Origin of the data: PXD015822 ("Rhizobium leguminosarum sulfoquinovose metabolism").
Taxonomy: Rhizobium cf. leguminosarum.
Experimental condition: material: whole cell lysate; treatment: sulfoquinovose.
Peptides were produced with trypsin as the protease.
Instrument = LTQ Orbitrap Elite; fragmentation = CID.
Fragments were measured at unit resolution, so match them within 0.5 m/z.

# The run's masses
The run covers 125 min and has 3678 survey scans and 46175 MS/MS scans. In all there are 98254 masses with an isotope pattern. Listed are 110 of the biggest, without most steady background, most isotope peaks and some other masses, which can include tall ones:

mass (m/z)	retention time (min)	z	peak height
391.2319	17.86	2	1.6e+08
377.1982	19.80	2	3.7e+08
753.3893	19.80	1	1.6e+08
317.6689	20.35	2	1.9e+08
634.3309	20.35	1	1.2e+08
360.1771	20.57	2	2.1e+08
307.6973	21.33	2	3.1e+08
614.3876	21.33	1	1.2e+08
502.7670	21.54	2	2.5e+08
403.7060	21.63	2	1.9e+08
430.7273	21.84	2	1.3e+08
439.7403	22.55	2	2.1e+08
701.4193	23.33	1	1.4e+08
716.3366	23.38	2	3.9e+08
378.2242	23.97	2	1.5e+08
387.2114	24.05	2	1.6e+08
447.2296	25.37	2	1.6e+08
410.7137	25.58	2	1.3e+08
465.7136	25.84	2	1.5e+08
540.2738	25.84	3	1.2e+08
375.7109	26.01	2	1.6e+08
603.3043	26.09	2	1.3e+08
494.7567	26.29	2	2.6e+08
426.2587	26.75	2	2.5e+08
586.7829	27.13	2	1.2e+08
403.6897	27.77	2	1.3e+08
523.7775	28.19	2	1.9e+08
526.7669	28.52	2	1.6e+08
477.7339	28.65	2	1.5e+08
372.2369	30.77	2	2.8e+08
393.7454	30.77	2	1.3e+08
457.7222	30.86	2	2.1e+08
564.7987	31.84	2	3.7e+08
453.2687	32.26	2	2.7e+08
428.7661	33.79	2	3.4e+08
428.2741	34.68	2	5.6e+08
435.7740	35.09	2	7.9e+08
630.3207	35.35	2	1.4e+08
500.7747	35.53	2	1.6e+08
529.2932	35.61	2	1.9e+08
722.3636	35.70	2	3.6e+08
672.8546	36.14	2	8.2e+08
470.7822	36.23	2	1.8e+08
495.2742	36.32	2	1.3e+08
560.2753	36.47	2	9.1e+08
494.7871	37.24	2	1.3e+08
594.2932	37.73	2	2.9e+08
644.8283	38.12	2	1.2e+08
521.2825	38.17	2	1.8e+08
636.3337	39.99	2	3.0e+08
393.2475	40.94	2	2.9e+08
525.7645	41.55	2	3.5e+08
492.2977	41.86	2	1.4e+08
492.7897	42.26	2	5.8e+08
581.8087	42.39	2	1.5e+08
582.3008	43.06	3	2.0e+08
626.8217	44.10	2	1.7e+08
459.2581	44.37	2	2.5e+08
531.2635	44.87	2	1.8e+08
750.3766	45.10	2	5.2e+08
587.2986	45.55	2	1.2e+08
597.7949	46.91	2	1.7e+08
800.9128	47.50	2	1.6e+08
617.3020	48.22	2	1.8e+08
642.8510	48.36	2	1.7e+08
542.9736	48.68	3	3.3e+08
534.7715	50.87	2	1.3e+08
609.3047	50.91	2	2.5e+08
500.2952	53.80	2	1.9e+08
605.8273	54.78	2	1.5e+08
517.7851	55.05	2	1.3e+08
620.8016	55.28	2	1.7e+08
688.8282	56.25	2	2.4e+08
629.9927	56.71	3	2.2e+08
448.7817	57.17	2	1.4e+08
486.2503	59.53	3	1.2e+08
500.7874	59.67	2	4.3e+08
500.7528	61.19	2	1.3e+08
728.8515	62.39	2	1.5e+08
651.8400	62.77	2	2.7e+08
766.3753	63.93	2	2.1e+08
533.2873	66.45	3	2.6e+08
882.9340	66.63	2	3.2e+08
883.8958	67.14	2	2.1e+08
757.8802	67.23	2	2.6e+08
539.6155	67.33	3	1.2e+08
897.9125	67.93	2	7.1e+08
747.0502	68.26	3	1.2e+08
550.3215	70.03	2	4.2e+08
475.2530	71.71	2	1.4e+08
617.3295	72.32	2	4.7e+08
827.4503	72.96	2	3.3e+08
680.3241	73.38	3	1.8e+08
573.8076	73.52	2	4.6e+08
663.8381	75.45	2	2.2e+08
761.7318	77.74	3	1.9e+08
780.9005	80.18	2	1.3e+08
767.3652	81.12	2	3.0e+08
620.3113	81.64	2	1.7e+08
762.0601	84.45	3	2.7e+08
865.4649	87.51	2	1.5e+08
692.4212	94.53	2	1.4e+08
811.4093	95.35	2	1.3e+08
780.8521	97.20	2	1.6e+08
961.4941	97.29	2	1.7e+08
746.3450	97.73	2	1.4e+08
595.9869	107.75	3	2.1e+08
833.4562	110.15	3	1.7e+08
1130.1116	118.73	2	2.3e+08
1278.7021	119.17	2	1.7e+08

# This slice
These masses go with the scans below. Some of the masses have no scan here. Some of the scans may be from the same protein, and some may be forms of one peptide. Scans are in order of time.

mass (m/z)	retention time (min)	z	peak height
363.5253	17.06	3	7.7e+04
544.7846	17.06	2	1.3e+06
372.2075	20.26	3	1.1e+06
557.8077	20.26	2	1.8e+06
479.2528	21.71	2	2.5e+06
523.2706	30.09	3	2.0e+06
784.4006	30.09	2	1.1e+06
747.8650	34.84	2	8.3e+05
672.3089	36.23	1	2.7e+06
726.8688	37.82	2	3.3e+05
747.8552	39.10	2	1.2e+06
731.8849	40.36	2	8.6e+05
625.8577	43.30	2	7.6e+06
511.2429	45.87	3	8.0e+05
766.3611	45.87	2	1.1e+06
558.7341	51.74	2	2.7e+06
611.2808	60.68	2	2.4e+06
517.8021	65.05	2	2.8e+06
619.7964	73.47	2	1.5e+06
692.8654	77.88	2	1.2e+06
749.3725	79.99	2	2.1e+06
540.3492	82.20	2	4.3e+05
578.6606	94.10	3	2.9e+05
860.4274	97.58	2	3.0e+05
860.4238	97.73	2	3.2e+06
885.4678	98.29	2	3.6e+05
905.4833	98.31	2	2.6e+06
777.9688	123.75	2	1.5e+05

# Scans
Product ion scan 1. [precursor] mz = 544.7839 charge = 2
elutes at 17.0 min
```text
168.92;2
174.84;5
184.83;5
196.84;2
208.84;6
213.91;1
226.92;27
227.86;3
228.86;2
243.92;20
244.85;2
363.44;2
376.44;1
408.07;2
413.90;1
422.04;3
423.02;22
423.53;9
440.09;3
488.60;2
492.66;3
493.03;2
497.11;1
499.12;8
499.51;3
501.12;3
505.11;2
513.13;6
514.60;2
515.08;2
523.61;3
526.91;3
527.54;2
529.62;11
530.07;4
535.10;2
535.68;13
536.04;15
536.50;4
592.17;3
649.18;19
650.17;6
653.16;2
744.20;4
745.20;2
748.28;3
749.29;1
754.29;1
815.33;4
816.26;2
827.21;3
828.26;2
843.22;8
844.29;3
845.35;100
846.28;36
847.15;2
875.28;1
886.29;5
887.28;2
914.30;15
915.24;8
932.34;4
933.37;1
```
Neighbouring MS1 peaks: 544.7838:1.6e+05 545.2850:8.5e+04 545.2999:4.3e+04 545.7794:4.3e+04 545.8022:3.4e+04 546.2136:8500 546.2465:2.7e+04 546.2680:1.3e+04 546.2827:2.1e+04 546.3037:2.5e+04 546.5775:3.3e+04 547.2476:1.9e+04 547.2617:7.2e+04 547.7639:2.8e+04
Proposed peptide: SRPVGSC[+57.0215]VAR
Certainty: very high
From: ABC transporter substrate-binding protein (A4U53_25455, A0A179BNE1, Rhizobium leguminosarum)
Explained peaks: 174.84 [y1] | 226.92 [b2-NH3] | 243.92 [b2] | 423.53 [y8++] | 440.09 [b4] | 501.12 [y9++] | 535.68 [precursor-H2O++] | 592.17 [y5] | 649.18 [y6] | 650.17 [y6 isotope] | 744.20 [b7] | 745.20 [b7 isotope] | 748.28 [y7] | 749.29 [y7 isotope] | 815.33 [a8] | 827.21 [y8-H2O] | 843.22 [b8] | 844.29 [b8 isotope] | 845.35 [y8] | 846.28 [y8 isotope] | 886.29 [a9] | 914.30 [b9] | 915.24 [b9 isotope]

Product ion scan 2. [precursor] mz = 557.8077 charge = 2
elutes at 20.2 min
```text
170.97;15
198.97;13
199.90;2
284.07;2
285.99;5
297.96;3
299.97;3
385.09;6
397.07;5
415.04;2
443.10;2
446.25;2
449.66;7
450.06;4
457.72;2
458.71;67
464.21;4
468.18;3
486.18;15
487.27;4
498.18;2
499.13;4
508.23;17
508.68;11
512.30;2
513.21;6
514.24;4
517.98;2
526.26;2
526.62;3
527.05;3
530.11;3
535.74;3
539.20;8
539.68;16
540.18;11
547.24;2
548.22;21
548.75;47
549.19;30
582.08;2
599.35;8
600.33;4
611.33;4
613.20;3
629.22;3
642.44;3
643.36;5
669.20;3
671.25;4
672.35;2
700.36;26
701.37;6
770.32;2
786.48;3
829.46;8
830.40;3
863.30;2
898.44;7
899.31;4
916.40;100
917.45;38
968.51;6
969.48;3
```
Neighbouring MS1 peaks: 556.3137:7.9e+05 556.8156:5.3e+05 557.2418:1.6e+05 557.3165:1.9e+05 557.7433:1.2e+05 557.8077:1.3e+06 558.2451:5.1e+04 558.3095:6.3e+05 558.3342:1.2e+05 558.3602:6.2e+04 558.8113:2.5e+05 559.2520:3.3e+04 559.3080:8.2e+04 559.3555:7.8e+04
Proposed peptide: VVSETLTTHK
Certainty: very high
From: ABC transporter substrate-binding protein (A4U53_25455, A0A179BNE1, Rhizobium leguminosarum)
Explained peaks: 170.97 [a2] | 198.97 [b2] | 284.07 [y2] | 285.99 [b3] | 385.09 [y3] | 397.07 [b4-H2O] | 458.71 [y8++] | 468.18 [y4-H2O] | 486.18 [y4] | 487.27 [y4 isotope] | 498.18 [b5-H2O] | 508.23 [y9++] | 548.75 [precursor-H2O++] | 599.35 [y5] | 611.33 [b6-H2O] | 629.22 [b6] | 700.36 [y6] | 701.37 [y6 isotope] | 829.46 [y7] | 830.40 [y7 isotope] | 898.44 [y8-H2O] | 916.40 [y8] | 917.45 [y8 isotope] | 968.51 [b9] | 969.48 [b9 isotope]

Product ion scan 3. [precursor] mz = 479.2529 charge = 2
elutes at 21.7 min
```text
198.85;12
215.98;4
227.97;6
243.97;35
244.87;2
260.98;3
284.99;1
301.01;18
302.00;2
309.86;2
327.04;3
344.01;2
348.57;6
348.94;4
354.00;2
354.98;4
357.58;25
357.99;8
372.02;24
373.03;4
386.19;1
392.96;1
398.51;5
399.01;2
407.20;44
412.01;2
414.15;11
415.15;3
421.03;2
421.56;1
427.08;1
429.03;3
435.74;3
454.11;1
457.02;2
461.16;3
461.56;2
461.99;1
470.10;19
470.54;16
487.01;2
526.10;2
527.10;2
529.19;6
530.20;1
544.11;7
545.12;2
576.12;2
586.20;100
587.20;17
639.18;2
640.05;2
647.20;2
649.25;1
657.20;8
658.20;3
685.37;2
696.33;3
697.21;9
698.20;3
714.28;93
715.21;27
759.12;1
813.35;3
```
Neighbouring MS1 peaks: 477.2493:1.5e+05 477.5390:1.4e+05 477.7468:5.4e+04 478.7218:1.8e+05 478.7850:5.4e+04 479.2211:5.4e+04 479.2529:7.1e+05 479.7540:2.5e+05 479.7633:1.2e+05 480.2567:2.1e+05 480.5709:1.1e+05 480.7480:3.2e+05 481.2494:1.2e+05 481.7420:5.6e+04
Proposed peptide: SGVQGDIGPK
Certainty: very high
From: ABC transporter substrate-binding protein (A4U53_25455, A0A179BNE1, Rhizobium leguminosarum)
Explained peaks: 215.98 [a3] | 243.97 [b3 or y2] | 301.01 [y3] | 344.01 [a4] | 354.98 [b4-NH3] | 357.58 [y7++] | 372.02 [b4] | 373.03 [b4 isotope] | 407.20 [y8++] | 412.01 [b5-NH3] | 414.15 [y4] | 415.15 [y4 isotope] | 429.03 [b5] | 435.74 [y9++] | 470.10 [precursor-H2O++] | 527.10 [b6-NH3] | 529.19 [y5] | 530.20 [y5 isotope] | 544.11 [b6] | 545.12 [b6 isotope] | 586.20 [y6] | 587.20 [y6 isotope] | 639.18 [b7-H2O] | 657.20 [b7] | 658.20 [b7 isotope] | 697.21 [b8-NH3 or y7-NH3] | 714.28 [y7] | 715.21 [y7 isotope] | 813.35 [y8]

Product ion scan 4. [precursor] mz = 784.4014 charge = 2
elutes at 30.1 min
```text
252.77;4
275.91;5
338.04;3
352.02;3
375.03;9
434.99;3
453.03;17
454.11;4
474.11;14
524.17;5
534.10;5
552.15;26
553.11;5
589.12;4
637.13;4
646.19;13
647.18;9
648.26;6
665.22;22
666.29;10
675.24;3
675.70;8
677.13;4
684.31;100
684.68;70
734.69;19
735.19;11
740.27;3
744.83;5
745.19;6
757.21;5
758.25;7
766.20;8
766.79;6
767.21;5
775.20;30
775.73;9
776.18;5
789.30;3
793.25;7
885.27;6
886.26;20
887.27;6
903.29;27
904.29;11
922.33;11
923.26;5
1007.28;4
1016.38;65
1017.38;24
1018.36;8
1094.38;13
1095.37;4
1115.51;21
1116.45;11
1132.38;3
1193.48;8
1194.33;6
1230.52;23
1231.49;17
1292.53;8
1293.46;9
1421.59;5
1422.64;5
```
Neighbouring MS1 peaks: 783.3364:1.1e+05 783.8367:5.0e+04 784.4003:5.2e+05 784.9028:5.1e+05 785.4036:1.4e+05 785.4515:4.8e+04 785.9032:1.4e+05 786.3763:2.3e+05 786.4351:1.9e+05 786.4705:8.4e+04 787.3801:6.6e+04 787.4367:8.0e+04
Proposed peptide: VTHDVIQEGDVVEK
Certainty: very high
From: ABC transporter substrate-binding protein (A4U53_25455, A0A179BNE1, Rhizobium leguminosarum)
Explained peaks: 275.91 [y2] | 338.04 [b3] | 375.03 [y3] | 434.99 [b4-H2O] | 453.03 [b4] | 454.11 [b4 isotope] | 474.11 [y4] | 524.17 [a5] | 534.10 [b5-H2O] | 552.15 [b5] | 553.11 [b5 isotope] | 589.12 [y5] | 646.19 [y6] | 665.22 [b6] | 666.29 [b6 isotope] | 675.24 [y12-H2O++] | 684.31 [y12++] | 734.69 [y13++] | 757.21 [y7-H2O] | 758.25 [y7-NH3] | 793.25 [b7] | 885.27 [y8-H2O] | 886.26 [y8-NH3] | 887.27 [y8-NH3 isotope] | 903.29 [y8] | 922.33 [b8] | 923.26 [b8 isotope] | 1016.38 [y9] | 1017.38 [y9 isotope] | 1094.38 [b10] | 1095.37 [b10 isotope] | 1115.51 [y10] | 1116.45 [y10 isotope] | 1193.48 [b11] | 1194.33 [b11 isotope] | 1230.52 [y11] | 1231.49 [y11 isotope] | 1292.53 [b12] | 1421.59 [b13] | 1422.64 [b13 isotope]

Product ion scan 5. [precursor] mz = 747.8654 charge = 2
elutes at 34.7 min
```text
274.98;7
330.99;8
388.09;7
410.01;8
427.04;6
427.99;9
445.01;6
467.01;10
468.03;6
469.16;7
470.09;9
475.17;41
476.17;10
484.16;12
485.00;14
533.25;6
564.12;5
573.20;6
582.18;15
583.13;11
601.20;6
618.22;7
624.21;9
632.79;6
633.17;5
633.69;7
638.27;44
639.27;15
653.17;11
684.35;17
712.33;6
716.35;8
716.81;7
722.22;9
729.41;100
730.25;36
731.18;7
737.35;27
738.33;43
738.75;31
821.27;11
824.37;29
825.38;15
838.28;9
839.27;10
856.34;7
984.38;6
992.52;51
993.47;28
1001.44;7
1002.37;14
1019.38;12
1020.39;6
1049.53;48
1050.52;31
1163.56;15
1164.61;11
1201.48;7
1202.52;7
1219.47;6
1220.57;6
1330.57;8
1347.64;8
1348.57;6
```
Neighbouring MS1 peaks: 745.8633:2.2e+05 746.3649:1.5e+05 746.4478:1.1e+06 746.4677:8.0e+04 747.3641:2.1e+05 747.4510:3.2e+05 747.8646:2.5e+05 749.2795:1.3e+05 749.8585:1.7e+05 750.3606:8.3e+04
Proposed peptide: GGDTNGPASVYSIQK via the M+1 peak
Certainty: very high
From: ABC transporter substrate-binding protein (A4U53_25455, A0A179BNE1, Rhizobium leguminosarum)
Explained peaks: 274.98 [y2] | 330.99 [b4] | 388.09 [y3] | 427.04 [b5-H2O] | 427.99 [b5-NH3] | 445.01 [b5] | 475.17 [y4] | 476.17 [y4 isotope] | 484.16 [b6-H2O] | 485.00 [b6-NH3] | 573.20 [y11-H2O++] | 582.18 [b7-NH3] | 632.79 [y12++] | 638.27 [y5] | 639.27 [y5 isotope] | 653.17 [b8-NH3] | 737.35 [y6] | 738.33 [precursor-H2O++] | 824.37 [y7] | 825.38 [y7 isotope] | 838.28 [b10-H2O] | 839.27 [b10-NH3] | 856.34 [b10] | 992.52 [y9] | 993.47 [y9 isotope] | 1001.44 [b11-H2O] | 1002.37 [b11-NH3] | 1019.38 [b11] | 1020.39 [b11 isotope] | 1049.53 [y10] | 1050.52 [y10 isotope] | 1163.56 [y11] | 1164.61 [y11 isotope] | 1201.48 [b13-H2O] | 1202.52 [b13-NH3] | 1219.47 [b13] | 1220.57 [b13 isotope] | 1330.57 [b14-NH3] | 1347.64 [b14] | 1348.57 [b14 isotope]

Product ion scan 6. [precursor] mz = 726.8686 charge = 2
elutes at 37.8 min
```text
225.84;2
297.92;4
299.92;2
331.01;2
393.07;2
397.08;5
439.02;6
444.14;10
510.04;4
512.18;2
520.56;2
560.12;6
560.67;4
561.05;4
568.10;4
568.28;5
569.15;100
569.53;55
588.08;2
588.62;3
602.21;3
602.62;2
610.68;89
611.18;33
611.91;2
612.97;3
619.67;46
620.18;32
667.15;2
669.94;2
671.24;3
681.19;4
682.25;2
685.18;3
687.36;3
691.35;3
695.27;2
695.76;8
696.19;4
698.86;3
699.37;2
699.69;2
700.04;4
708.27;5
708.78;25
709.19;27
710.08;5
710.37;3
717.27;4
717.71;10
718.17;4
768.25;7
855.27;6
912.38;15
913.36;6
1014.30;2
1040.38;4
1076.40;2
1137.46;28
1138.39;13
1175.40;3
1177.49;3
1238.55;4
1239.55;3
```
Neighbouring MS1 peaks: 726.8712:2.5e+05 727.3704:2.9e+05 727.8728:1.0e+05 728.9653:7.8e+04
Proposed peptide: LTTPQGSSLEYTR
Certainty: very high
From: Multidrug transporter AcrB (A4U53_15300, A0A179BYU5, Rhizobium leguminosarum)
Explained peaks: 439.02 [y3] | 568.28 [y4] | 569.15 [y10++] | 610.68 [y11-H2O++] | 619.67 [y11++] | 667.15 [b7-H2O] | 681.19 [y5] | 685.18 [b7] | 717.71 [precursor-H2O++] | 768.25 [y6] | 855.27 [y7] | 912.38 [y8] | 913.36 [y8 isotope] | 1014.30 [b10] | 1040.38 [y9] | 1137.46 [y10] | 1138.39 [y10 isotope] | 1177.49 [b11] | 1238.55 [y11] | 1239.55 [y11 isotope]

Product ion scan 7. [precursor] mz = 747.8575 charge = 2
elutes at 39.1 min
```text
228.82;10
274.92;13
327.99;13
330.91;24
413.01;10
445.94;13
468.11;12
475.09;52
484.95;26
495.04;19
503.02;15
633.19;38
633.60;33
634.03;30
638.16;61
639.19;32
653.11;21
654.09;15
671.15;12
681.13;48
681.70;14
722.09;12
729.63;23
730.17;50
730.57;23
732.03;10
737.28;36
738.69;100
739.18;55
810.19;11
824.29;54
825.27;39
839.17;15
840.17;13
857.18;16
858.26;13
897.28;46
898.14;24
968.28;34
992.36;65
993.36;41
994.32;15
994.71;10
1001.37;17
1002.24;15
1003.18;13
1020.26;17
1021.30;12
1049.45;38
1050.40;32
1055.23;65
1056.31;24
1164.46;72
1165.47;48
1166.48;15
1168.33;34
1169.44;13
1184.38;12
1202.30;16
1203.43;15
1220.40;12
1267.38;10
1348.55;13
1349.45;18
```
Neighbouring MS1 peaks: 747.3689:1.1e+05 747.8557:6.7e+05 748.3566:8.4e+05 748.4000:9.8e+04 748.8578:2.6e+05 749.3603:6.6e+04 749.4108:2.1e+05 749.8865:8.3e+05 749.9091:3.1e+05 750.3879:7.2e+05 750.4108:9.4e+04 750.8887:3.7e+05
Proposed peptide: GGDTN[+0.9840]GPASVYSIQK
Certainty: very high
From: ABC transporter substrate-binding protein (A4U53_25455, A0A179BNE1, Rhizobium leguminosarum)
Explained peaks: 274.92 [y2] | 330.91 [b4] | 445.94 [b5] | 475.09 [y4] | 484.95 [b6-H2O] | 503.02 [b6] | 633.19 [y12++] | 638.16 [y5] | 639.19 [y5 isotope] | 653.11 [b8-H2O] | 671.15 [b8] | 737.28 [y6] | 738.69 [precursor-H2O++] | 824.29 [y7] | 839.17 [b10-H2O] | 857.18 [b10] | 992.36 [y9] | 993.36 [y9 isotope] | 1020.26 [b11] | 1021.30 [b11 isotope] | 1049.45 [y10] | 1050.40 [y10 isotope] | 1164.46 [y11] | 1165.47 [y11 isotope] | 1202.30 [b13-H2O] | 1203.43 [b13-H2O isotope] | 1220.40 [b13] | 1348.55 [b14]

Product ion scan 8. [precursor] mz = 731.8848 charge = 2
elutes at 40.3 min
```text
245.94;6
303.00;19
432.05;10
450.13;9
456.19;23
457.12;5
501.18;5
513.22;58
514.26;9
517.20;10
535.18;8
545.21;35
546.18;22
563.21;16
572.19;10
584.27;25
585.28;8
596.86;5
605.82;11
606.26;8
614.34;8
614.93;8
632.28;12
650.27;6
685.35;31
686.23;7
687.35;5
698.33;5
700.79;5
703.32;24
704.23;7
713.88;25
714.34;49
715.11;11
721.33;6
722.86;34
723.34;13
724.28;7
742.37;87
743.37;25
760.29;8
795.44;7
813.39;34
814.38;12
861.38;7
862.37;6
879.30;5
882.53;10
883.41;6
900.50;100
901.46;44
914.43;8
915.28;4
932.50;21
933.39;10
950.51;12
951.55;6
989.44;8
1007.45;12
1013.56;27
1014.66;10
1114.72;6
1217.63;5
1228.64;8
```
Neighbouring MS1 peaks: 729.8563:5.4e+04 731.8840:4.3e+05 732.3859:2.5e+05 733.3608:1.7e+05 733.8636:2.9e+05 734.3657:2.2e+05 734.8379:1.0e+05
Proposed peptide: AYGGTISAGTAGPIAR
Certainty: low
Runners-up: AYGGTLSAGTAGPIAR - low
From: Cell division protein (A4U53_15045, A0A179BX74, Rhizobium leguminosarum)
Explained peaks under the best match: 432.05 [b5-H2O] | 450.13 [b5] | 456.19 [y4] | 457.12 [y4 isotope] | 513.22 [y5] | 514.26 [y5 isotope] | 535.18 [a6] | 545.21 [b6-H2O] | 563.21 [b6] | 584.27 [y6] | 585.28 [y6 isotope] | 605.82 [y14-H2O++] | 614.93 [y14++] | 632.28 [b7-H2O] | 650.27 [b7] | 685.35 [y7] | 686.23 [y7 isotope] | 703.32 [b8-H2O] | 704.23 [b8-H2O isotope] | 721.33 [b8] | 722.86 [precursor-H2O++] | 742.37 [y8] | 743.37 [y8 isotope] | 760.29 [b9-H2O] | 795.44 [y9-H2O] | 813.39 [y9] | 814.38 [y9 isotope] | 861.38 [b10-H2O] | 879.30 [b10] | 882.53 [y10-H2O] | 900.50 [y10] | 901.46 [y10 isotope] | 932.50 [b11-H2O] | 933.39 [b11-H2O isotope] | 950.51 [b11] | 951.55 [b11 isotope] | 989.44 [b12-H2O] | 1007.45 [b12] | 1013.56 [y11] | 1014.66 [y11 isotope] | 1114.72 [y12] | 1217.63 [b14] | 1228.64 [y14]

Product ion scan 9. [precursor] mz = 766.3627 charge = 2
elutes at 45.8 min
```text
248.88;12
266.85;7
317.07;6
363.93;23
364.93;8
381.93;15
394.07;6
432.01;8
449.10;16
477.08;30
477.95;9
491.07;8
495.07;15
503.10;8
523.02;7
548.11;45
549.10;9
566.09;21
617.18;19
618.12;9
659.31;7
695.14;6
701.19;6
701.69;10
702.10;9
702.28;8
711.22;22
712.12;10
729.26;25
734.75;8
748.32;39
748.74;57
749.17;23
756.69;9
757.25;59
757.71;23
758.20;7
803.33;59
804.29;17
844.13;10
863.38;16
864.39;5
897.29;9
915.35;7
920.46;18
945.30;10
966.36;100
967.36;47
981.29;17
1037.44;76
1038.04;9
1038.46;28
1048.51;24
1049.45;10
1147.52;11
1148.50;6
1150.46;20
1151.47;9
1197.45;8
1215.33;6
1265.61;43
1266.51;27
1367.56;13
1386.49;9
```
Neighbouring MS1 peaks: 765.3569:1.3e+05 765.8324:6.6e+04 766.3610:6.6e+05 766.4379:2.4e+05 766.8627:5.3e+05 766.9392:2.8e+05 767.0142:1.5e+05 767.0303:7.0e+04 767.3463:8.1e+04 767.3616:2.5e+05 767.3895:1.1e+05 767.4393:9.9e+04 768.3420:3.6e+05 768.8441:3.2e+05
Proposed peptide: EHDLAYWNADAVK
Certainty: very high
From: ABC transporter substrate-binding protein (A4U53_25455, A0A179BNE1, Rhizobium leguminosarum)
Explained peaks: 317.07 [y3] | 381.93 [b3] | 477.08 [b4-H2O] | 477.95 [b4-H2O isotope] | 495.07 [b4] | 503.10 [y5] | 548.11 [b5-H2O] | 549.10 [b5-H2O isotope] | 566.09 [b5] | 617.18 [y6] | 618.12 [y6 isotope] | 701.19 [a6] | 701.69 [y12++] | 711.22 [b6-H2O] | 712.12 [b6-H2O isotope] | 729.26 [b6] | 757.25 [precursor-H2O++] | 803.33 [y7] | 804.29 [y7 isotope] | 897.29 [b7-H2O] | 915.35 [b7] | 966.36 [y8] | 967.36 [y8 isotope] | 1037.44 [y9] | 1150.46 [y10] | 1151.47 [y10 isotope] | 1197.45 [b10-H2O] | 1215.33 [b10] | 1265.61 [y11] | 1266.51 [y11 isotope] | 1367.56 [b12-H2O]

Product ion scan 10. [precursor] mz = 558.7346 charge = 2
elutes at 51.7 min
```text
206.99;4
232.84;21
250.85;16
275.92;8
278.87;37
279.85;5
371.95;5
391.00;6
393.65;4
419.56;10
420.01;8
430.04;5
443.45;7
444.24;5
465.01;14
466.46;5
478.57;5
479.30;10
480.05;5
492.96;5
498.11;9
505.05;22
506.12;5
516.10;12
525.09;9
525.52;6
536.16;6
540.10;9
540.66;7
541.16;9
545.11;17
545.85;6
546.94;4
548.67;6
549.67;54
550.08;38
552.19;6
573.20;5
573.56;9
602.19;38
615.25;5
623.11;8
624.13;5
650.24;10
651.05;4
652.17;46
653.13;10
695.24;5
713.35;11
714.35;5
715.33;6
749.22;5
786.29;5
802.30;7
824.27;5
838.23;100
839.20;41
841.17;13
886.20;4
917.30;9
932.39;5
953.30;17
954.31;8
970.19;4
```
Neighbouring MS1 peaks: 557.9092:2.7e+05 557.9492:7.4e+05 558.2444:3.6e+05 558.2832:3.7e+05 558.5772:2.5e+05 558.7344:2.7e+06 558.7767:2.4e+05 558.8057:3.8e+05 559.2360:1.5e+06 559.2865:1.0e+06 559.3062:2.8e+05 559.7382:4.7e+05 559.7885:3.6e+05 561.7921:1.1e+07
Proposed peptide: YDWFNDEK
Certainty: very high
From: ABC transporter substrate-binding protein (A4U53_25455, A0A179BNE1, Rhizobium leguminosarum)
Explained peaks: 250.85 [a2] | 275.92 [y2] | 278.87 [b2] | 391.00 [y3] | 419.56 [y6++] | 465.01 [b3] | 505.05 [y4] | 506.12 [y4 isotope] | 549.67 [precursor-H2O++] | 652.17 [y5] | 653.13 [y5 isotope] | 838.23 [y6] | 839.20 [y6 isotope] | 841.17 [b6] | 953.30 [y7] | 954.31 [y7 isotope] | 970.19 [b7]

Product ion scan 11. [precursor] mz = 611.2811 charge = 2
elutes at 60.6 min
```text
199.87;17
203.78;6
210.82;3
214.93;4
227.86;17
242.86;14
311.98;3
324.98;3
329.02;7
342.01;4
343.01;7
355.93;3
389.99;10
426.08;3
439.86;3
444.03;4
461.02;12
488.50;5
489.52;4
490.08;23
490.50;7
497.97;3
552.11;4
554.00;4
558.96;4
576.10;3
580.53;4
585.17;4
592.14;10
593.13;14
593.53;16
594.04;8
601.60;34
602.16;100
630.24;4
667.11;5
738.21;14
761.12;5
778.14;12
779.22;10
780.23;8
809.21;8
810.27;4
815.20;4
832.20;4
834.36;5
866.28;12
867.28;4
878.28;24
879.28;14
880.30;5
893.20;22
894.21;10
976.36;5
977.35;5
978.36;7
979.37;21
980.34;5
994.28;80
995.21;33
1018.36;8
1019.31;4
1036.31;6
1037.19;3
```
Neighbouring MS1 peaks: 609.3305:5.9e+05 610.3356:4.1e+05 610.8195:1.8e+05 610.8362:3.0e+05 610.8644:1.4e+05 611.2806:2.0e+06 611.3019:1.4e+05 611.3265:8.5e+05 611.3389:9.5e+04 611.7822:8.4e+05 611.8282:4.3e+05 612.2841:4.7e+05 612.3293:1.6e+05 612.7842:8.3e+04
Proposed peptide: NLTDWMAGEGK
Certainty: very high
From: ABC transporter substrate-binding protein (A4U53_25455, A0A179BNE1, Rhizobium leguminosarum)
Explained peaks: 199.87 [a2] | 227.86 [b2] | 311.98 [b3-NH3] | 329.02 [b3] | 389.99 [y4] | 426.08 [b4-H2O] | 461.02 [y5] | 592.14 [y6] | 602.16 [precursor-H2O++] | 630.24 [b5] | 778.14 [y7] | 815.20 [b7-NH3] | 832.20 [b7] | 893.20 [y8] | 894.21 [y8 isotope] | 994.28 [y9] | 995.21 [y9 isotope] | 1018.36 [b9] | 1019.31 [b9 isotope]

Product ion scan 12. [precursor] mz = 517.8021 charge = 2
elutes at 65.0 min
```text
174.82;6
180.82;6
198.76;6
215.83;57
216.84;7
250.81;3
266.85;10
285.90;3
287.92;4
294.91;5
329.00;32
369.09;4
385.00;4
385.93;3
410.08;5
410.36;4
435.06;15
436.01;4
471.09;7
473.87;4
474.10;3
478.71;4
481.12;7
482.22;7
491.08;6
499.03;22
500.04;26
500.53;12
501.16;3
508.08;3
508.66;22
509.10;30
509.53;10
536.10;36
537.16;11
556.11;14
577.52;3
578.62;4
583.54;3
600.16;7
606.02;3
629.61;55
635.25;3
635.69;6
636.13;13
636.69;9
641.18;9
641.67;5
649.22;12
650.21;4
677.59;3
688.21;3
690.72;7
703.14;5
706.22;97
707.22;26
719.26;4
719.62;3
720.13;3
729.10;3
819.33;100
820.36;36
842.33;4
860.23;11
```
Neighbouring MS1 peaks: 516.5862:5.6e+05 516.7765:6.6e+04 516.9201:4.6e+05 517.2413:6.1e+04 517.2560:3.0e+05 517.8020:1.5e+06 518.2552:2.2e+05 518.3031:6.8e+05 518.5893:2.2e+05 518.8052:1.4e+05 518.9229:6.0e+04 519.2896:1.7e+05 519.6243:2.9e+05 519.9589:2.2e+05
Proposed peptide: SQLGLTFIR
Certainty: very high
From: ABC transporter substrate-binding protein (A4U53_25455, A0A179BNE1, Rhizobium leguminosarum)
Explained peaks: 215.83 [b2] | 287.92 [y2] | 329.00 [b3] | 410.08 [y7++] | 435.06 [y3] | 436.01 [y3 isotope] | 471.09 [a5] | 474.10 [y8++] | 481.12 [b5-H2O] | 499.03 [b5] | 508.66 [precursor-H2O++] | 536.10 [y4] | 537.16 [y4 isotope] | 600.16 [b6] | 649.22 [y5] | 650.21 [y5 isotope] | 688.21 [y6-H2O] | 706.22 [y6] | 707.22 [y6 isotope] | 719.26 [a7] | 729.10 [b7-H2O] | 819.33 [y7] | 820.36 [y7 isotope] | 842.33 [b8-H2O] | 860.23 [b8]

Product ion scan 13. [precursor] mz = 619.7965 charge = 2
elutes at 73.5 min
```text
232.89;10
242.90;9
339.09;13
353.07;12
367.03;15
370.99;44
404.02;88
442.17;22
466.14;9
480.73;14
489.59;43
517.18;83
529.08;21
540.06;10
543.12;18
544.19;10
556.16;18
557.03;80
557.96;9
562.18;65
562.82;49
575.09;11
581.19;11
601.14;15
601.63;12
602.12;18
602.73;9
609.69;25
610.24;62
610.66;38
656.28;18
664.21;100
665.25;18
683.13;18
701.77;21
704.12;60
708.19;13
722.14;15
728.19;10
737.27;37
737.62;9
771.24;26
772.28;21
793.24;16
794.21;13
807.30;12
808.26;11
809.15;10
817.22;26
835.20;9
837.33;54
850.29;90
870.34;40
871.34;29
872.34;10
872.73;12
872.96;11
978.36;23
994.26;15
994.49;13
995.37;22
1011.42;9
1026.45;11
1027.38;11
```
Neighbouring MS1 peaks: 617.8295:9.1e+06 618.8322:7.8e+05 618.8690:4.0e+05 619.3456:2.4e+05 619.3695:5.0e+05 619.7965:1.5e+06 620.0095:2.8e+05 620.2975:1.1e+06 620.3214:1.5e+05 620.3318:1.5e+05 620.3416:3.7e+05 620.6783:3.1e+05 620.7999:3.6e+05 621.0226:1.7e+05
Proposed peptide: EMQWFIDAAK
Certainty: very high
From: ABC transporter substrate-binding protein (A4U53_25455, A0A179BNE1, Rhizobium leguminosarum)
Explained peaks: 232.89 [a2] | 242.90 [b2-H2O] | 370.99 [b3-H2O] | 404.02 [y4] | 489.59 [y8++] | 517.18 [y5] | 557.03 [b4-H2O] | 557.96 [b4-H2O isotope] | 575.09 [b4] | 610.66 [precursor-H2O++] | 664.21 [y6] | 665.25 [y6 isotope] | 704.12 [b5-H2O] | 722.14 [b5] | 807.30 [a6] | 817.22 [b6-H2O] | 835.20 [b6] | 850.29 [y7] | 978.36 [y8]

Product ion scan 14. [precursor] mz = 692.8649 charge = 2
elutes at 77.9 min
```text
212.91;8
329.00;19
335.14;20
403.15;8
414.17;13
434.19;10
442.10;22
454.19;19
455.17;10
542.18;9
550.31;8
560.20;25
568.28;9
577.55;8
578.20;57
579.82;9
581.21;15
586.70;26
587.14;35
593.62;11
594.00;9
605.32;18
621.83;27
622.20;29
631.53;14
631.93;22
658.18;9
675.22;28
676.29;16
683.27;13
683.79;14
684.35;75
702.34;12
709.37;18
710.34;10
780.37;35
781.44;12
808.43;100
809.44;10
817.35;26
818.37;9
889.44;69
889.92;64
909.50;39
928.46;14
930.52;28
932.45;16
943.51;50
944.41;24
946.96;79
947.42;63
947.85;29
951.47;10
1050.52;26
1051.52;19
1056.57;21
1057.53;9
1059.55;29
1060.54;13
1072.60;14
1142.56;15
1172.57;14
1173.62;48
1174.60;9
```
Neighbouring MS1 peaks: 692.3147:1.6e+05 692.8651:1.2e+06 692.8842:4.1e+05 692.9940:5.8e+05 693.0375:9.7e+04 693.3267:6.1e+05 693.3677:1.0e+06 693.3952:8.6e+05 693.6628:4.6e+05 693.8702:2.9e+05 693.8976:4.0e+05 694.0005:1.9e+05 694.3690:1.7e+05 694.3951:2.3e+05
Proposed peptide: AAWLYAQFVTSK
Certainty: very high
From: ABC transporter substrate-binding protein (A4U53_25455, A0A179BNE1, Rhizobium leguminosarum)
Explained peaks: 329.00 [b3] | 335.14 [y3] | 414.17 [a4] | 434.19 [y4] | 442.10 [b4] | 577.55 [a5] | 581.21 [y5] | 587.14 [b5-H2O] | 605.32 [b5] | 621.83 [y10++] | 683.79 [precursor-H2O++] | 709.37 [y6] | 710.34 [y6 isotope] | 780.37 [y7] | 781.44 [y7 isotope] | 943.51 [y8] | 944.41 [y8 isotope] | 951.47 [b8] | 1050.52 [b9] | 1051.52 [b9 isotope] | 1056.57 [y9] | 1057.53 [y9 isotope]

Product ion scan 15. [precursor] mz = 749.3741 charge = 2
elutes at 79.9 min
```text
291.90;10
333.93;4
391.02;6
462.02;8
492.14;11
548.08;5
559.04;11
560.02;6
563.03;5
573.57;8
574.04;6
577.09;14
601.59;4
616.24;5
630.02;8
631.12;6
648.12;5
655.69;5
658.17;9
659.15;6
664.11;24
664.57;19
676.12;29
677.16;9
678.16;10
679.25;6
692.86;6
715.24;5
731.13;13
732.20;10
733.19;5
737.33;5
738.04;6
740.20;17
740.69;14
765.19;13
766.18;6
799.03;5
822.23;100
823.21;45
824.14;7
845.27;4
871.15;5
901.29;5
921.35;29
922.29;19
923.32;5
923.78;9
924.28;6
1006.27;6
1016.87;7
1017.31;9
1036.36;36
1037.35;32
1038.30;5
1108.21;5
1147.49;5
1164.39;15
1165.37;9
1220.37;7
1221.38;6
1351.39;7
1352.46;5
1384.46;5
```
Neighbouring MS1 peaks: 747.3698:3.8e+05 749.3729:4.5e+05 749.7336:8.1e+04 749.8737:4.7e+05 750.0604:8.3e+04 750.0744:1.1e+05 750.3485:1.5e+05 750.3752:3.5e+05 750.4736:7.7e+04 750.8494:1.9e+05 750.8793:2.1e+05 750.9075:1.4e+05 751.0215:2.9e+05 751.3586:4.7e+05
Proposed peptide: LGYQDVGSWTLMK
Certainty: very high
From: ABC transporter substrate-binding protein (A4U53_25455, A0A179BNE1, Rhizobium leguminosarum)
Explained peaks: 333.93 [b3] | 391.02 [y3] | 462.02 [b4] | 492.14 [y4] | 559.04 [b5-H2O] | 577.09 [b5] | 658.17 [b6-H2O] | 664.11 [y11++] | 676.12 [b6] | 677.16 [b6 isotope] | 678.16 [y5] | 679.25 [y5 isotope] | 692.86 [y12++] | 715.24 [b7-H2O] | 733.19 [b7] | 740.20 [precursor-H2O++] | 765.19 [y6] | 766.18 [y6 isotope] | 822.23 [y7] | 823.21 [y7 isotope] | 921.35 [y8] | 922.29 [y8 isotope] | 1006.27 [b9] | 1036.36 [y9] | 1164.39 [y10] | 1165.37 [y10 isotope] | 1220.37 [b11] | 1221.38 [b11 isotope] | 1351.39 [b12] | 1352.46 [b12 isotope] | 1384.46 [y12]

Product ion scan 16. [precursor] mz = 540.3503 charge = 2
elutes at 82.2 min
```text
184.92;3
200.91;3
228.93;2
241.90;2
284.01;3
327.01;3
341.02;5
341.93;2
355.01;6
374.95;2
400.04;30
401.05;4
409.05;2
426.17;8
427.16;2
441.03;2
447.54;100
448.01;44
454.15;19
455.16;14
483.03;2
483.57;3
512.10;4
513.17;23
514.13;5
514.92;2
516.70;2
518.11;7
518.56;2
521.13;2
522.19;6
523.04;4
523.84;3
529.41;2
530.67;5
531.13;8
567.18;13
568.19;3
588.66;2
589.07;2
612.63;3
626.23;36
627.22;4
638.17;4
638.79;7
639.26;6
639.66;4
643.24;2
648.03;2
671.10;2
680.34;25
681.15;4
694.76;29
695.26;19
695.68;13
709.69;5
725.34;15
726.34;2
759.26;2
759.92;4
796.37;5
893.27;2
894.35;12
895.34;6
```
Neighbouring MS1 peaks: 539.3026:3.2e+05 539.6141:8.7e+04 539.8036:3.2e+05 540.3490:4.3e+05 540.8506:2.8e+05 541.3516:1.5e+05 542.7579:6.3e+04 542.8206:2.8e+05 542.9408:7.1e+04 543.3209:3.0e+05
Proposed peptide: LGLAVLLPGAR
Certainty: very high
From: Membrane protein SpoIIM required for sporulation (GGE16_004213, A0AAE2SXQ7, Rhizobium leguminosarum)
Explained peaks: 284.01 [b3] | 327.01 [a4] | 355.01 [b4] | 400.04 [y4] | 401.05 [y4 isotope] | 426.17 [a5] | 454.15 [b5] | 513.17 [y5] | 514.13 [y5 isotope] | 531.13 [precursor-H2O++] | 567.18 [b6] | 568.19 [b6 isotope] | 626.23 [y6] | 627.22 [y6 isotope] | 680.34 [b7] | 681.15 [b7 isotope] | 725.34 [y7] | 726.34 [y7 isotope] | 796.37 [y8]

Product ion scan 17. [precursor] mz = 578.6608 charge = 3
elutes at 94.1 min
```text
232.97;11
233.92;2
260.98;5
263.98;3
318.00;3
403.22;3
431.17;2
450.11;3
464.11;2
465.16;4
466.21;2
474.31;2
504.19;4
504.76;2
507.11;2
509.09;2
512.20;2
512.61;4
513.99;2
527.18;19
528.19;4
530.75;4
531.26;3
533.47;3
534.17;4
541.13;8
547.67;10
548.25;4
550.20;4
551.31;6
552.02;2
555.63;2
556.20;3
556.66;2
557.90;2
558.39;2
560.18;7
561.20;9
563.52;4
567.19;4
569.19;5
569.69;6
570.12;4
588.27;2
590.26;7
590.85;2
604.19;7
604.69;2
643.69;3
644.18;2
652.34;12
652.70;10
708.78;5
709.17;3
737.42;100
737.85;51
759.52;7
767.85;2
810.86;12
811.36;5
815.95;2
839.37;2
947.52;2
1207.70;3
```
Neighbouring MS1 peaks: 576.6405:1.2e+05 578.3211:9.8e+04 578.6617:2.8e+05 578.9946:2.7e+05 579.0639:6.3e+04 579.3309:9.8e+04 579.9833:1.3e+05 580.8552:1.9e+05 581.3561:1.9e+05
Proposed peptide: LFGLQDLVHALPPASR
Certainty: very high
From: Carbohydrate kinase (A4A59_14800, A0A154IM54, Rhizobium leguminosarum)
Explained peaks: 232.97 [a2] | 431.17 [b4] | 474.31 [y9++] | 527.18 [y5] | 528.19 [y5 isotope] | 530.75 [y10++] | 547.67 [b10++] | 588.27 [y11++] | 652.34 [y12++] | 709.17 [y13++] | 737.85 [y14++] | 810.86 [y15++] | 947.52 [y9] | 1207.70 [b11]

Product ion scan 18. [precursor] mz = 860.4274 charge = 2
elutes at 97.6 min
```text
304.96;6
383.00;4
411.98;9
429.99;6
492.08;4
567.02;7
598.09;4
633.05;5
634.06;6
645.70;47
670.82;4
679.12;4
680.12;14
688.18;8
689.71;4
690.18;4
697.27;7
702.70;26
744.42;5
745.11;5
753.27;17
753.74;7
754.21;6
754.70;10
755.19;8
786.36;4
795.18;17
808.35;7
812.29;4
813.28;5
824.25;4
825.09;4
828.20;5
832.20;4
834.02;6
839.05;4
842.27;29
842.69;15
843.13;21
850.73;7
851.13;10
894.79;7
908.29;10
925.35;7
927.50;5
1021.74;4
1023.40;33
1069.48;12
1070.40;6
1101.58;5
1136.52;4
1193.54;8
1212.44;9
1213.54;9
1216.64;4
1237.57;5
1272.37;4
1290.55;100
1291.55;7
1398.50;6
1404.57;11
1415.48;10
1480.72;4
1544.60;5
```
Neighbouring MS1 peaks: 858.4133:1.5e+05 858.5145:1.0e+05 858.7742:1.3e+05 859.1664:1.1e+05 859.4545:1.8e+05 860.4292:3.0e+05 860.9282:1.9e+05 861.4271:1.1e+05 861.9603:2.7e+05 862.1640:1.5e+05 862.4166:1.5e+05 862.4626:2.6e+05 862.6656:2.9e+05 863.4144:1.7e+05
Proposed peptide: DVTNPGLDIDDFIGTK
Certainty: very high
From: ABC transporter substrate-binding protein (A4U53_25455, A0A179BNE1, Rhizobium leguminosarum)
Explained peaks: 304.96 [y3] | 411.98 [b4-H2O] | 429.99 [b4] | 567.02 [b6-NH3] | 645.70 [y12++] | 679.12 [b7-H2O] | 680.12 [y6 or b7-NH3] | 697.27 [b7] | 702.70 [y13++] | 753.27 [y14++] | 795.18 [y7 or b8-NH3] | 812.29 [b8] | 851.13 [precursor-H2O++] | 908.29 [y8] | 925.35 [b9] | 1023.40 [y9] | 1136.52 [y10] | 1193.54 [y11] | 1290.55 [y12] | 1291.55 [y12 isotope] | 1398.50 [b13-NH3] | 1404.57 [y13] | 1415.48 [b13]

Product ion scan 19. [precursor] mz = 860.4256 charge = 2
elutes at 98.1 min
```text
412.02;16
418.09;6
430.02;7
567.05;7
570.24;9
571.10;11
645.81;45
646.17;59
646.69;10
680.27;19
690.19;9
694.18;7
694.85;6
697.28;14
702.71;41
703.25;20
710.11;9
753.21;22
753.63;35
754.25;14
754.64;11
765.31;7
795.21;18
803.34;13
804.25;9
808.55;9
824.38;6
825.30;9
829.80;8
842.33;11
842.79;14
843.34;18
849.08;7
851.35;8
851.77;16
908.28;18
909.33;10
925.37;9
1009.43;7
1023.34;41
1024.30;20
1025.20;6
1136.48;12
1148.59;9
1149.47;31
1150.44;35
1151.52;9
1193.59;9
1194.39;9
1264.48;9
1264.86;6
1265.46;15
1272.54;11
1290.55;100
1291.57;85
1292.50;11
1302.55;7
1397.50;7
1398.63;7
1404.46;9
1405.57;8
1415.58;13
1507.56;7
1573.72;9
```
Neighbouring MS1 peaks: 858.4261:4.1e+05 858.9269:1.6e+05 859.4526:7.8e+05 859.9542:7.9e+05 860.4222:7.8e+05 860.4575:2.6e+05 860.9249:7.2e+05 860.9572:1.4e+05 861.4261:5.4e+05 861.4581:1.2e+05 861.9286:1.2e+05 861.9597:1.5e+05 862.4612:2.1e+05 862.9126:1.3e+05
The same precursor as scan 18. The peaks in common include that scan's y9, y10, y11, y12, y12++, y13, y13++ and y14++.
Proposed peptide: DVTNPGLDIDDFIGTK
Certainty: very high
From: ABC transporter substrate-binding protein (A4U53_25455, A0A179BNE1, Rhizobium leguminosarum)
Explained peaks: 412.02 [b4-H2O] | 418.09 [y4] | 430.02 [b4] | 567.05 [b6-NH3] | 646.17 [y12++] | 680.27 [y6 or b7-NH3] | 697.28 [b7] | 702.71 [y13++] | 753.63 [y14++] | 795.21 [y7] | 803.34 [y15++] | 851.35 [precursor-H2O++] | 908.28 [y8] | 909.33 [y8 isotope] | 925.37 [b9] | 1023.34 [y9] | 1024.30 [y9 isotope] | 1136.48 [y10] | 1193.59 [y11] | 1272.54 [y12-H2O] | 1290.55 [y12] | 1291.57 [y12 isotope] | 1302.55 [b12] | 1397.50 [b13-H2O] | 1404.46 [y13] | 1405.57 [y13 isotope] | 1415.58 [b13] | 1573.72 [b15]

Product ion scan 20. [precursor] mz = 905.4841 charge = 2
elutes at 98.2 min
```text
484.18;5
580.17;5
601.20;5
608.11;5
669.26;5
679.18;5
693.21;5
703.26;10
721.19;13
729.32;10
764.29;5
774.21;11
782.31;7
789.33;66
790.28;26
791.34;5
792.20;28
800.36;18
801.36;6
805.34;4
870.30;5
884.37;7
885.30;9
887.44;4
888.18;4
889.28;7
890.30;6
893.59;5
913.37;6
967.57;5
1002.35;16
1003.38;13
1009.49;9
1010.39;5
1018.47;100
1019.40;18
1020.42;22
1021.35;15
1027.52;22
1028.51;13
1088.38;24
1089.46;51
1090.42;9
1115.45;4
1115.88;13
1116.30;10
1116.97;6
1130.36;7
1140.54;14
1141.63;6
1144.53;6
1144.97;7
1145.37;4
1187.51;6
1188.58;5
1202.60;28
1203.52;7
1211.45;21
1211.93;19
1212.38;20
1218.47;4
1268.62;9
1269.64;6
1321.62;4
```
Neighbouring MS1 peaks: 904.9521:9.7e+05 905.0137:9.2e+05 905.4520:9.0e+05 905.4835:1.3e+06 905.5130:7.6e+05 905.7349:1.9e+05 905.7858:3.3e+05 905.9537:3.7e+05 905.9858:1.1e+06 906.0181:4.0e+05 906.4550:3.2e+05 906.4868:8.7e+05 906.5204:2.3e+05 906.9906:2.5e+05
Proposed peptide: YESEVLAPAFTAITGIK
Certainty: high
From: ABC transporter substrate-binding protein (A4U53_25455, A0A179BNE1, Rhizobium leguminosarum)
Explained peaks: 580.17 [a5] | 608.11 [b5] | 693.21 [a6] | 703.26 [y7] | 721.19 [b6] | 764.29 [a7] | 774.21 [b7-H2O] | 792.20 [b7] | 889.28 [b8] | 1018.47 [y10] | 1019.40 [y10 isotope] | 1089.46 [y11] | 1090.42 [y11 isotope] | 1202.60 [y12] | 1203.52 [y12 isotope]

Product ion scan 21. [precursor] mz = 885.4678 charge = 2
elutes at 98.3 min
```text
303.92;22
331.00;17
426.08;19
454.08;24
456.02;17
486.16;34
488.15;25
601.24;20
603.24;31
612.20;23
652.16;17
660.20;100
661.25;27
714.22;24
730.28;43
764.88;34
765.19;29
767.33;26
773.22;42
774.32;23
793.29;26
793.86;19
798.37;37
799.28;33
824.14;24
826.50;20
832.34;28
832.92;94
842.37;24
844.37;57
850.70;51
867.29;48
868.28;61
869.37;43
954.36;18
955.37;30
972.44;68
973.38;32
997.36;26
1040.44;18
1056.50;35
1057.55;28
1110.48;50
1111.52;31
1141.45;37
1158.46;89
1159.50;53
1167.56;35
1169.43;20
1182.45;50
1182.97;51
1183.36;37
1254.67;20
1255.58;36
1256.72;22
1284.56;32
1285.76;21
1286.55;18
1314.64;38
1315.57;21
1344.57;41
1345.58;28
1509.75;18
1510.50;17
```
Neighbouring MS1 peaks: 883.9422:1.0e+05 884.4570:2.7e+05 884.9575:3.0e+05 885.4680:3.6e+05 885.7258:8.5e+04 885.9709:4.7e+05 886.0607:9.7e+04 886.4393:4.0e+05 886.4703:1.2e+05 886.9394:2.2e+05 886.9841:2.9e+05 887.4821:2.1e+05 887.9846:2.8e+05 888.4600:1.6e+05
Proposed peptide: LAQLWWQAIGDAAAGAK
Certainty: very high
From: ABC transporter substrate-binding protein (A4U53_25455, A0A179BNE1, Rhizobium leguminosarum)
Explained peaks: 426.08 [b4] | 488.15 [y6] | 603.24 [y7] | 612.20 [b5] | 660.20 [y8] | 661.25 [y8 isotope] | 773.22 [y9] | 774.32 [y9 isotope] | 793.29 [y15++] | 798.37 [b6] | 844.37 [y10] | 954.36 [y11-H2O] | 972.44 [y11] | 973.38 [y11 isotope] | 997.36 [b8] | 1110.48 [b9] | 1111.52 [b9 isotope] | 1158.46 [y12] | 1159.50 [y12 isotope] | 1167.56 [b10] | 1344.57 [y13] | 1345.58 [y13 isotope]

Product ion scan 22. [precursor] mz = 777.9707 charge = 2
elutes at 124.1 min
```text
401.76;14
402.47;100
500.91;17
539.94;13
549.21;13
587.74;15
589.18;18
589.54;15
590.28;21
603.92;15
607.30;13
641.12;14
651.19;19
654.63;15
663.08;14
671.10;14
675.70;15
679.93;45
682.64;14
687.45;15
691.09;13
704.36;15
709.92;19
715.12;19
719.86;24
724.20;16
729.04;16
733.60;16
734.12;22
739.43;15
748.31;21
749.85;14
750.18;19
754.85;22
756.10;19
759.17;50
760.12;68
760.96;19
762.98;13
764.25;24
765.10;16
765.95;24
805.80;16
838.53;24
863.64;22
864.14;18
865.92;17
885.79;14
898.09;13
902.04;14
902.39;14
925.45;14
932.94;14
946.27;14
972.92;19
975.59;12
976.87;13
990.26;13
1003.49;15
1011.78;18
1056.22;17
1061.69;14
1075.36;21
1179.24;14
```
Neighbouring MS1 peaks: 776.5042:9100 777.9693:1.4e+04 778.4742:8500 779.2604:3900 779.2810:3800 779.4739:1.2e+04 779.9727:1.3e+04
Proposed peptide: unassigned

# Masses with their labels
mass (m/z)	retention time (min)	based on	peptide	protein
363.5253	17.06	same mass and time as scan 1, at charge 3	SRPVGSC[+57.0215]VAR	ABC transporter substrate-binding protein (A0A179BNE1)
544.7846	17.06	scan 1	SRPVGSC[+57.0215]VAR	ABC transporter substrate-binding protein (A0A179BNE1)
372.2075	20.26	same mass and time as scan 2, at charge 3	VVSETLTTHK	ABC transporter substrate-binding protein (A0A179BNE1)
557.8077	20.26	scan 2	VVSETLTTHK	ABC transporter substrate-binding protein (A0A179BNE1)
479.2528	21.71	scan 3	SGVQGDIGPK	ABC transporter substrate-binding protein (A0A179BNE1)
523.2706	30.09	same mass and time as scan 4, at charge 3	VTHDVIQEGDVVEK	ABC transporter substrate-binding protein (A0A179BNE1)
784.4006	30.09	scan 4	VTHDVIQEGDVVEK	ABC transporter substrate-binding protein (A0A179BNE1)
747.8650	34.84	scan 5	GGDTNGPASVYSIQK via the M+1 peak	ABC transporter substrate-binding protein (A0A179BNE1)
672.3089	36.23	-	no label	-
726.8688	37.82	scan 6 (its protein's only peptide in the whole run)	LTTPQGSSLEYTR	Multidrug transporter AcrB (A0A179BYU5) (rests on one peptide)
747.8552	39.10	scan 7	GGDTN[+0.9840]GPASVYSIQK	ABC transporter substrate-binding protein (A0A179BNE1)
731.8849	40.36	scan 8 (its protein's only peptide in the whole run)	AYGGTISAGTAGPIAR (I or L uncertain)	Cell division protein (A0A179BX74) (rests on one peptide)
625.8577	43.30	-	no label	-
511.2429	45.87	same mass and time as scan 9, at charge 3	EHDLAYWNADAVK	ABC transporter substrate-binding protein (A0A179BNE1)
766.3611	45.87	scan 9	EHDLAYWNADAVK	ABC transporter substrate-binding protein (A0A179BNE1)
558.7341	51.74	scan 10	YDWFNDEK	ABC transporter substrate-binding protein (A0A179BNE1)
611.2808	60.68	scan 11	NLTDWMAGEGK	ABC transporter substrate-binding protein (A0A179BNE1)
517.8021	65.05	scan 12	SQLGLTFIR	ABC transporter substrate-binding protein (A0A179BNE1)
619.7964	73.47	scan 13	EMQWFIDAAK	ABC transporter substrate-binding protein (A0A179BNE1)
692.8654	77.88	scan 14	AAWLYAQFVTSK	ABC transporter substrate-binding protein (A0A179BNE1)
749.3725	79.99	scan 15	LGYQDVGSWTLMK	ABC transporter substrate-binding protein (A0A179BNE1)
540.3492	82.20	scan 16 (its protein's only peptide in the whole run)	LGLAVLLPGAR	Membrane protein SpoIIM required for sporulation (A0AAE2SXQ7) (rests on one peptide)
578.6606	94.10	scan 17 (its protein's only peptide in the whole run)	LFGLQDLVHALPPASR	Carbohydrate kinase (A0A154IM54) (rests on one peptide)
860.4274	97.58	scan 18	DVTNPGLDIDDFIGTK	ABC transporter substrate-binding protein (A0A179BNE1)
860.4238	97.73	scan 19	DVTNPGLDIDDFIGTK	ABC transporter substrate-binding protein (A0A179BNE1)
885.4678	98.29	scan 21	LAQLWWQAIGDAAAGAK	ABC transporter substrate-binding protein (A0A179BNE1)
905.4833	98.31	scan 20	YESEVLAPAFTAITGIK	ABC transporter substrate-binding protein (A0A179BNE1)
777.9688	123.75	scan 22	no label	-

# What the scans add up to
- Scans 1, 2, 3, 4, 5, 7, 9, 10, 11, 12, 13, 14, 15, 18, 19, 20 and 21: 15 peptides of ABC transporter substrate-binding protein (A4U53_25455, A0A179BNE1, Rhizobium leguminosarum). These scans cover residues 49-58, 67-107, 140-166, 191-198, 286-310, 387-399, 408-419, 426-434, 478-494, 517-526 and 530-542 of its 574 residues.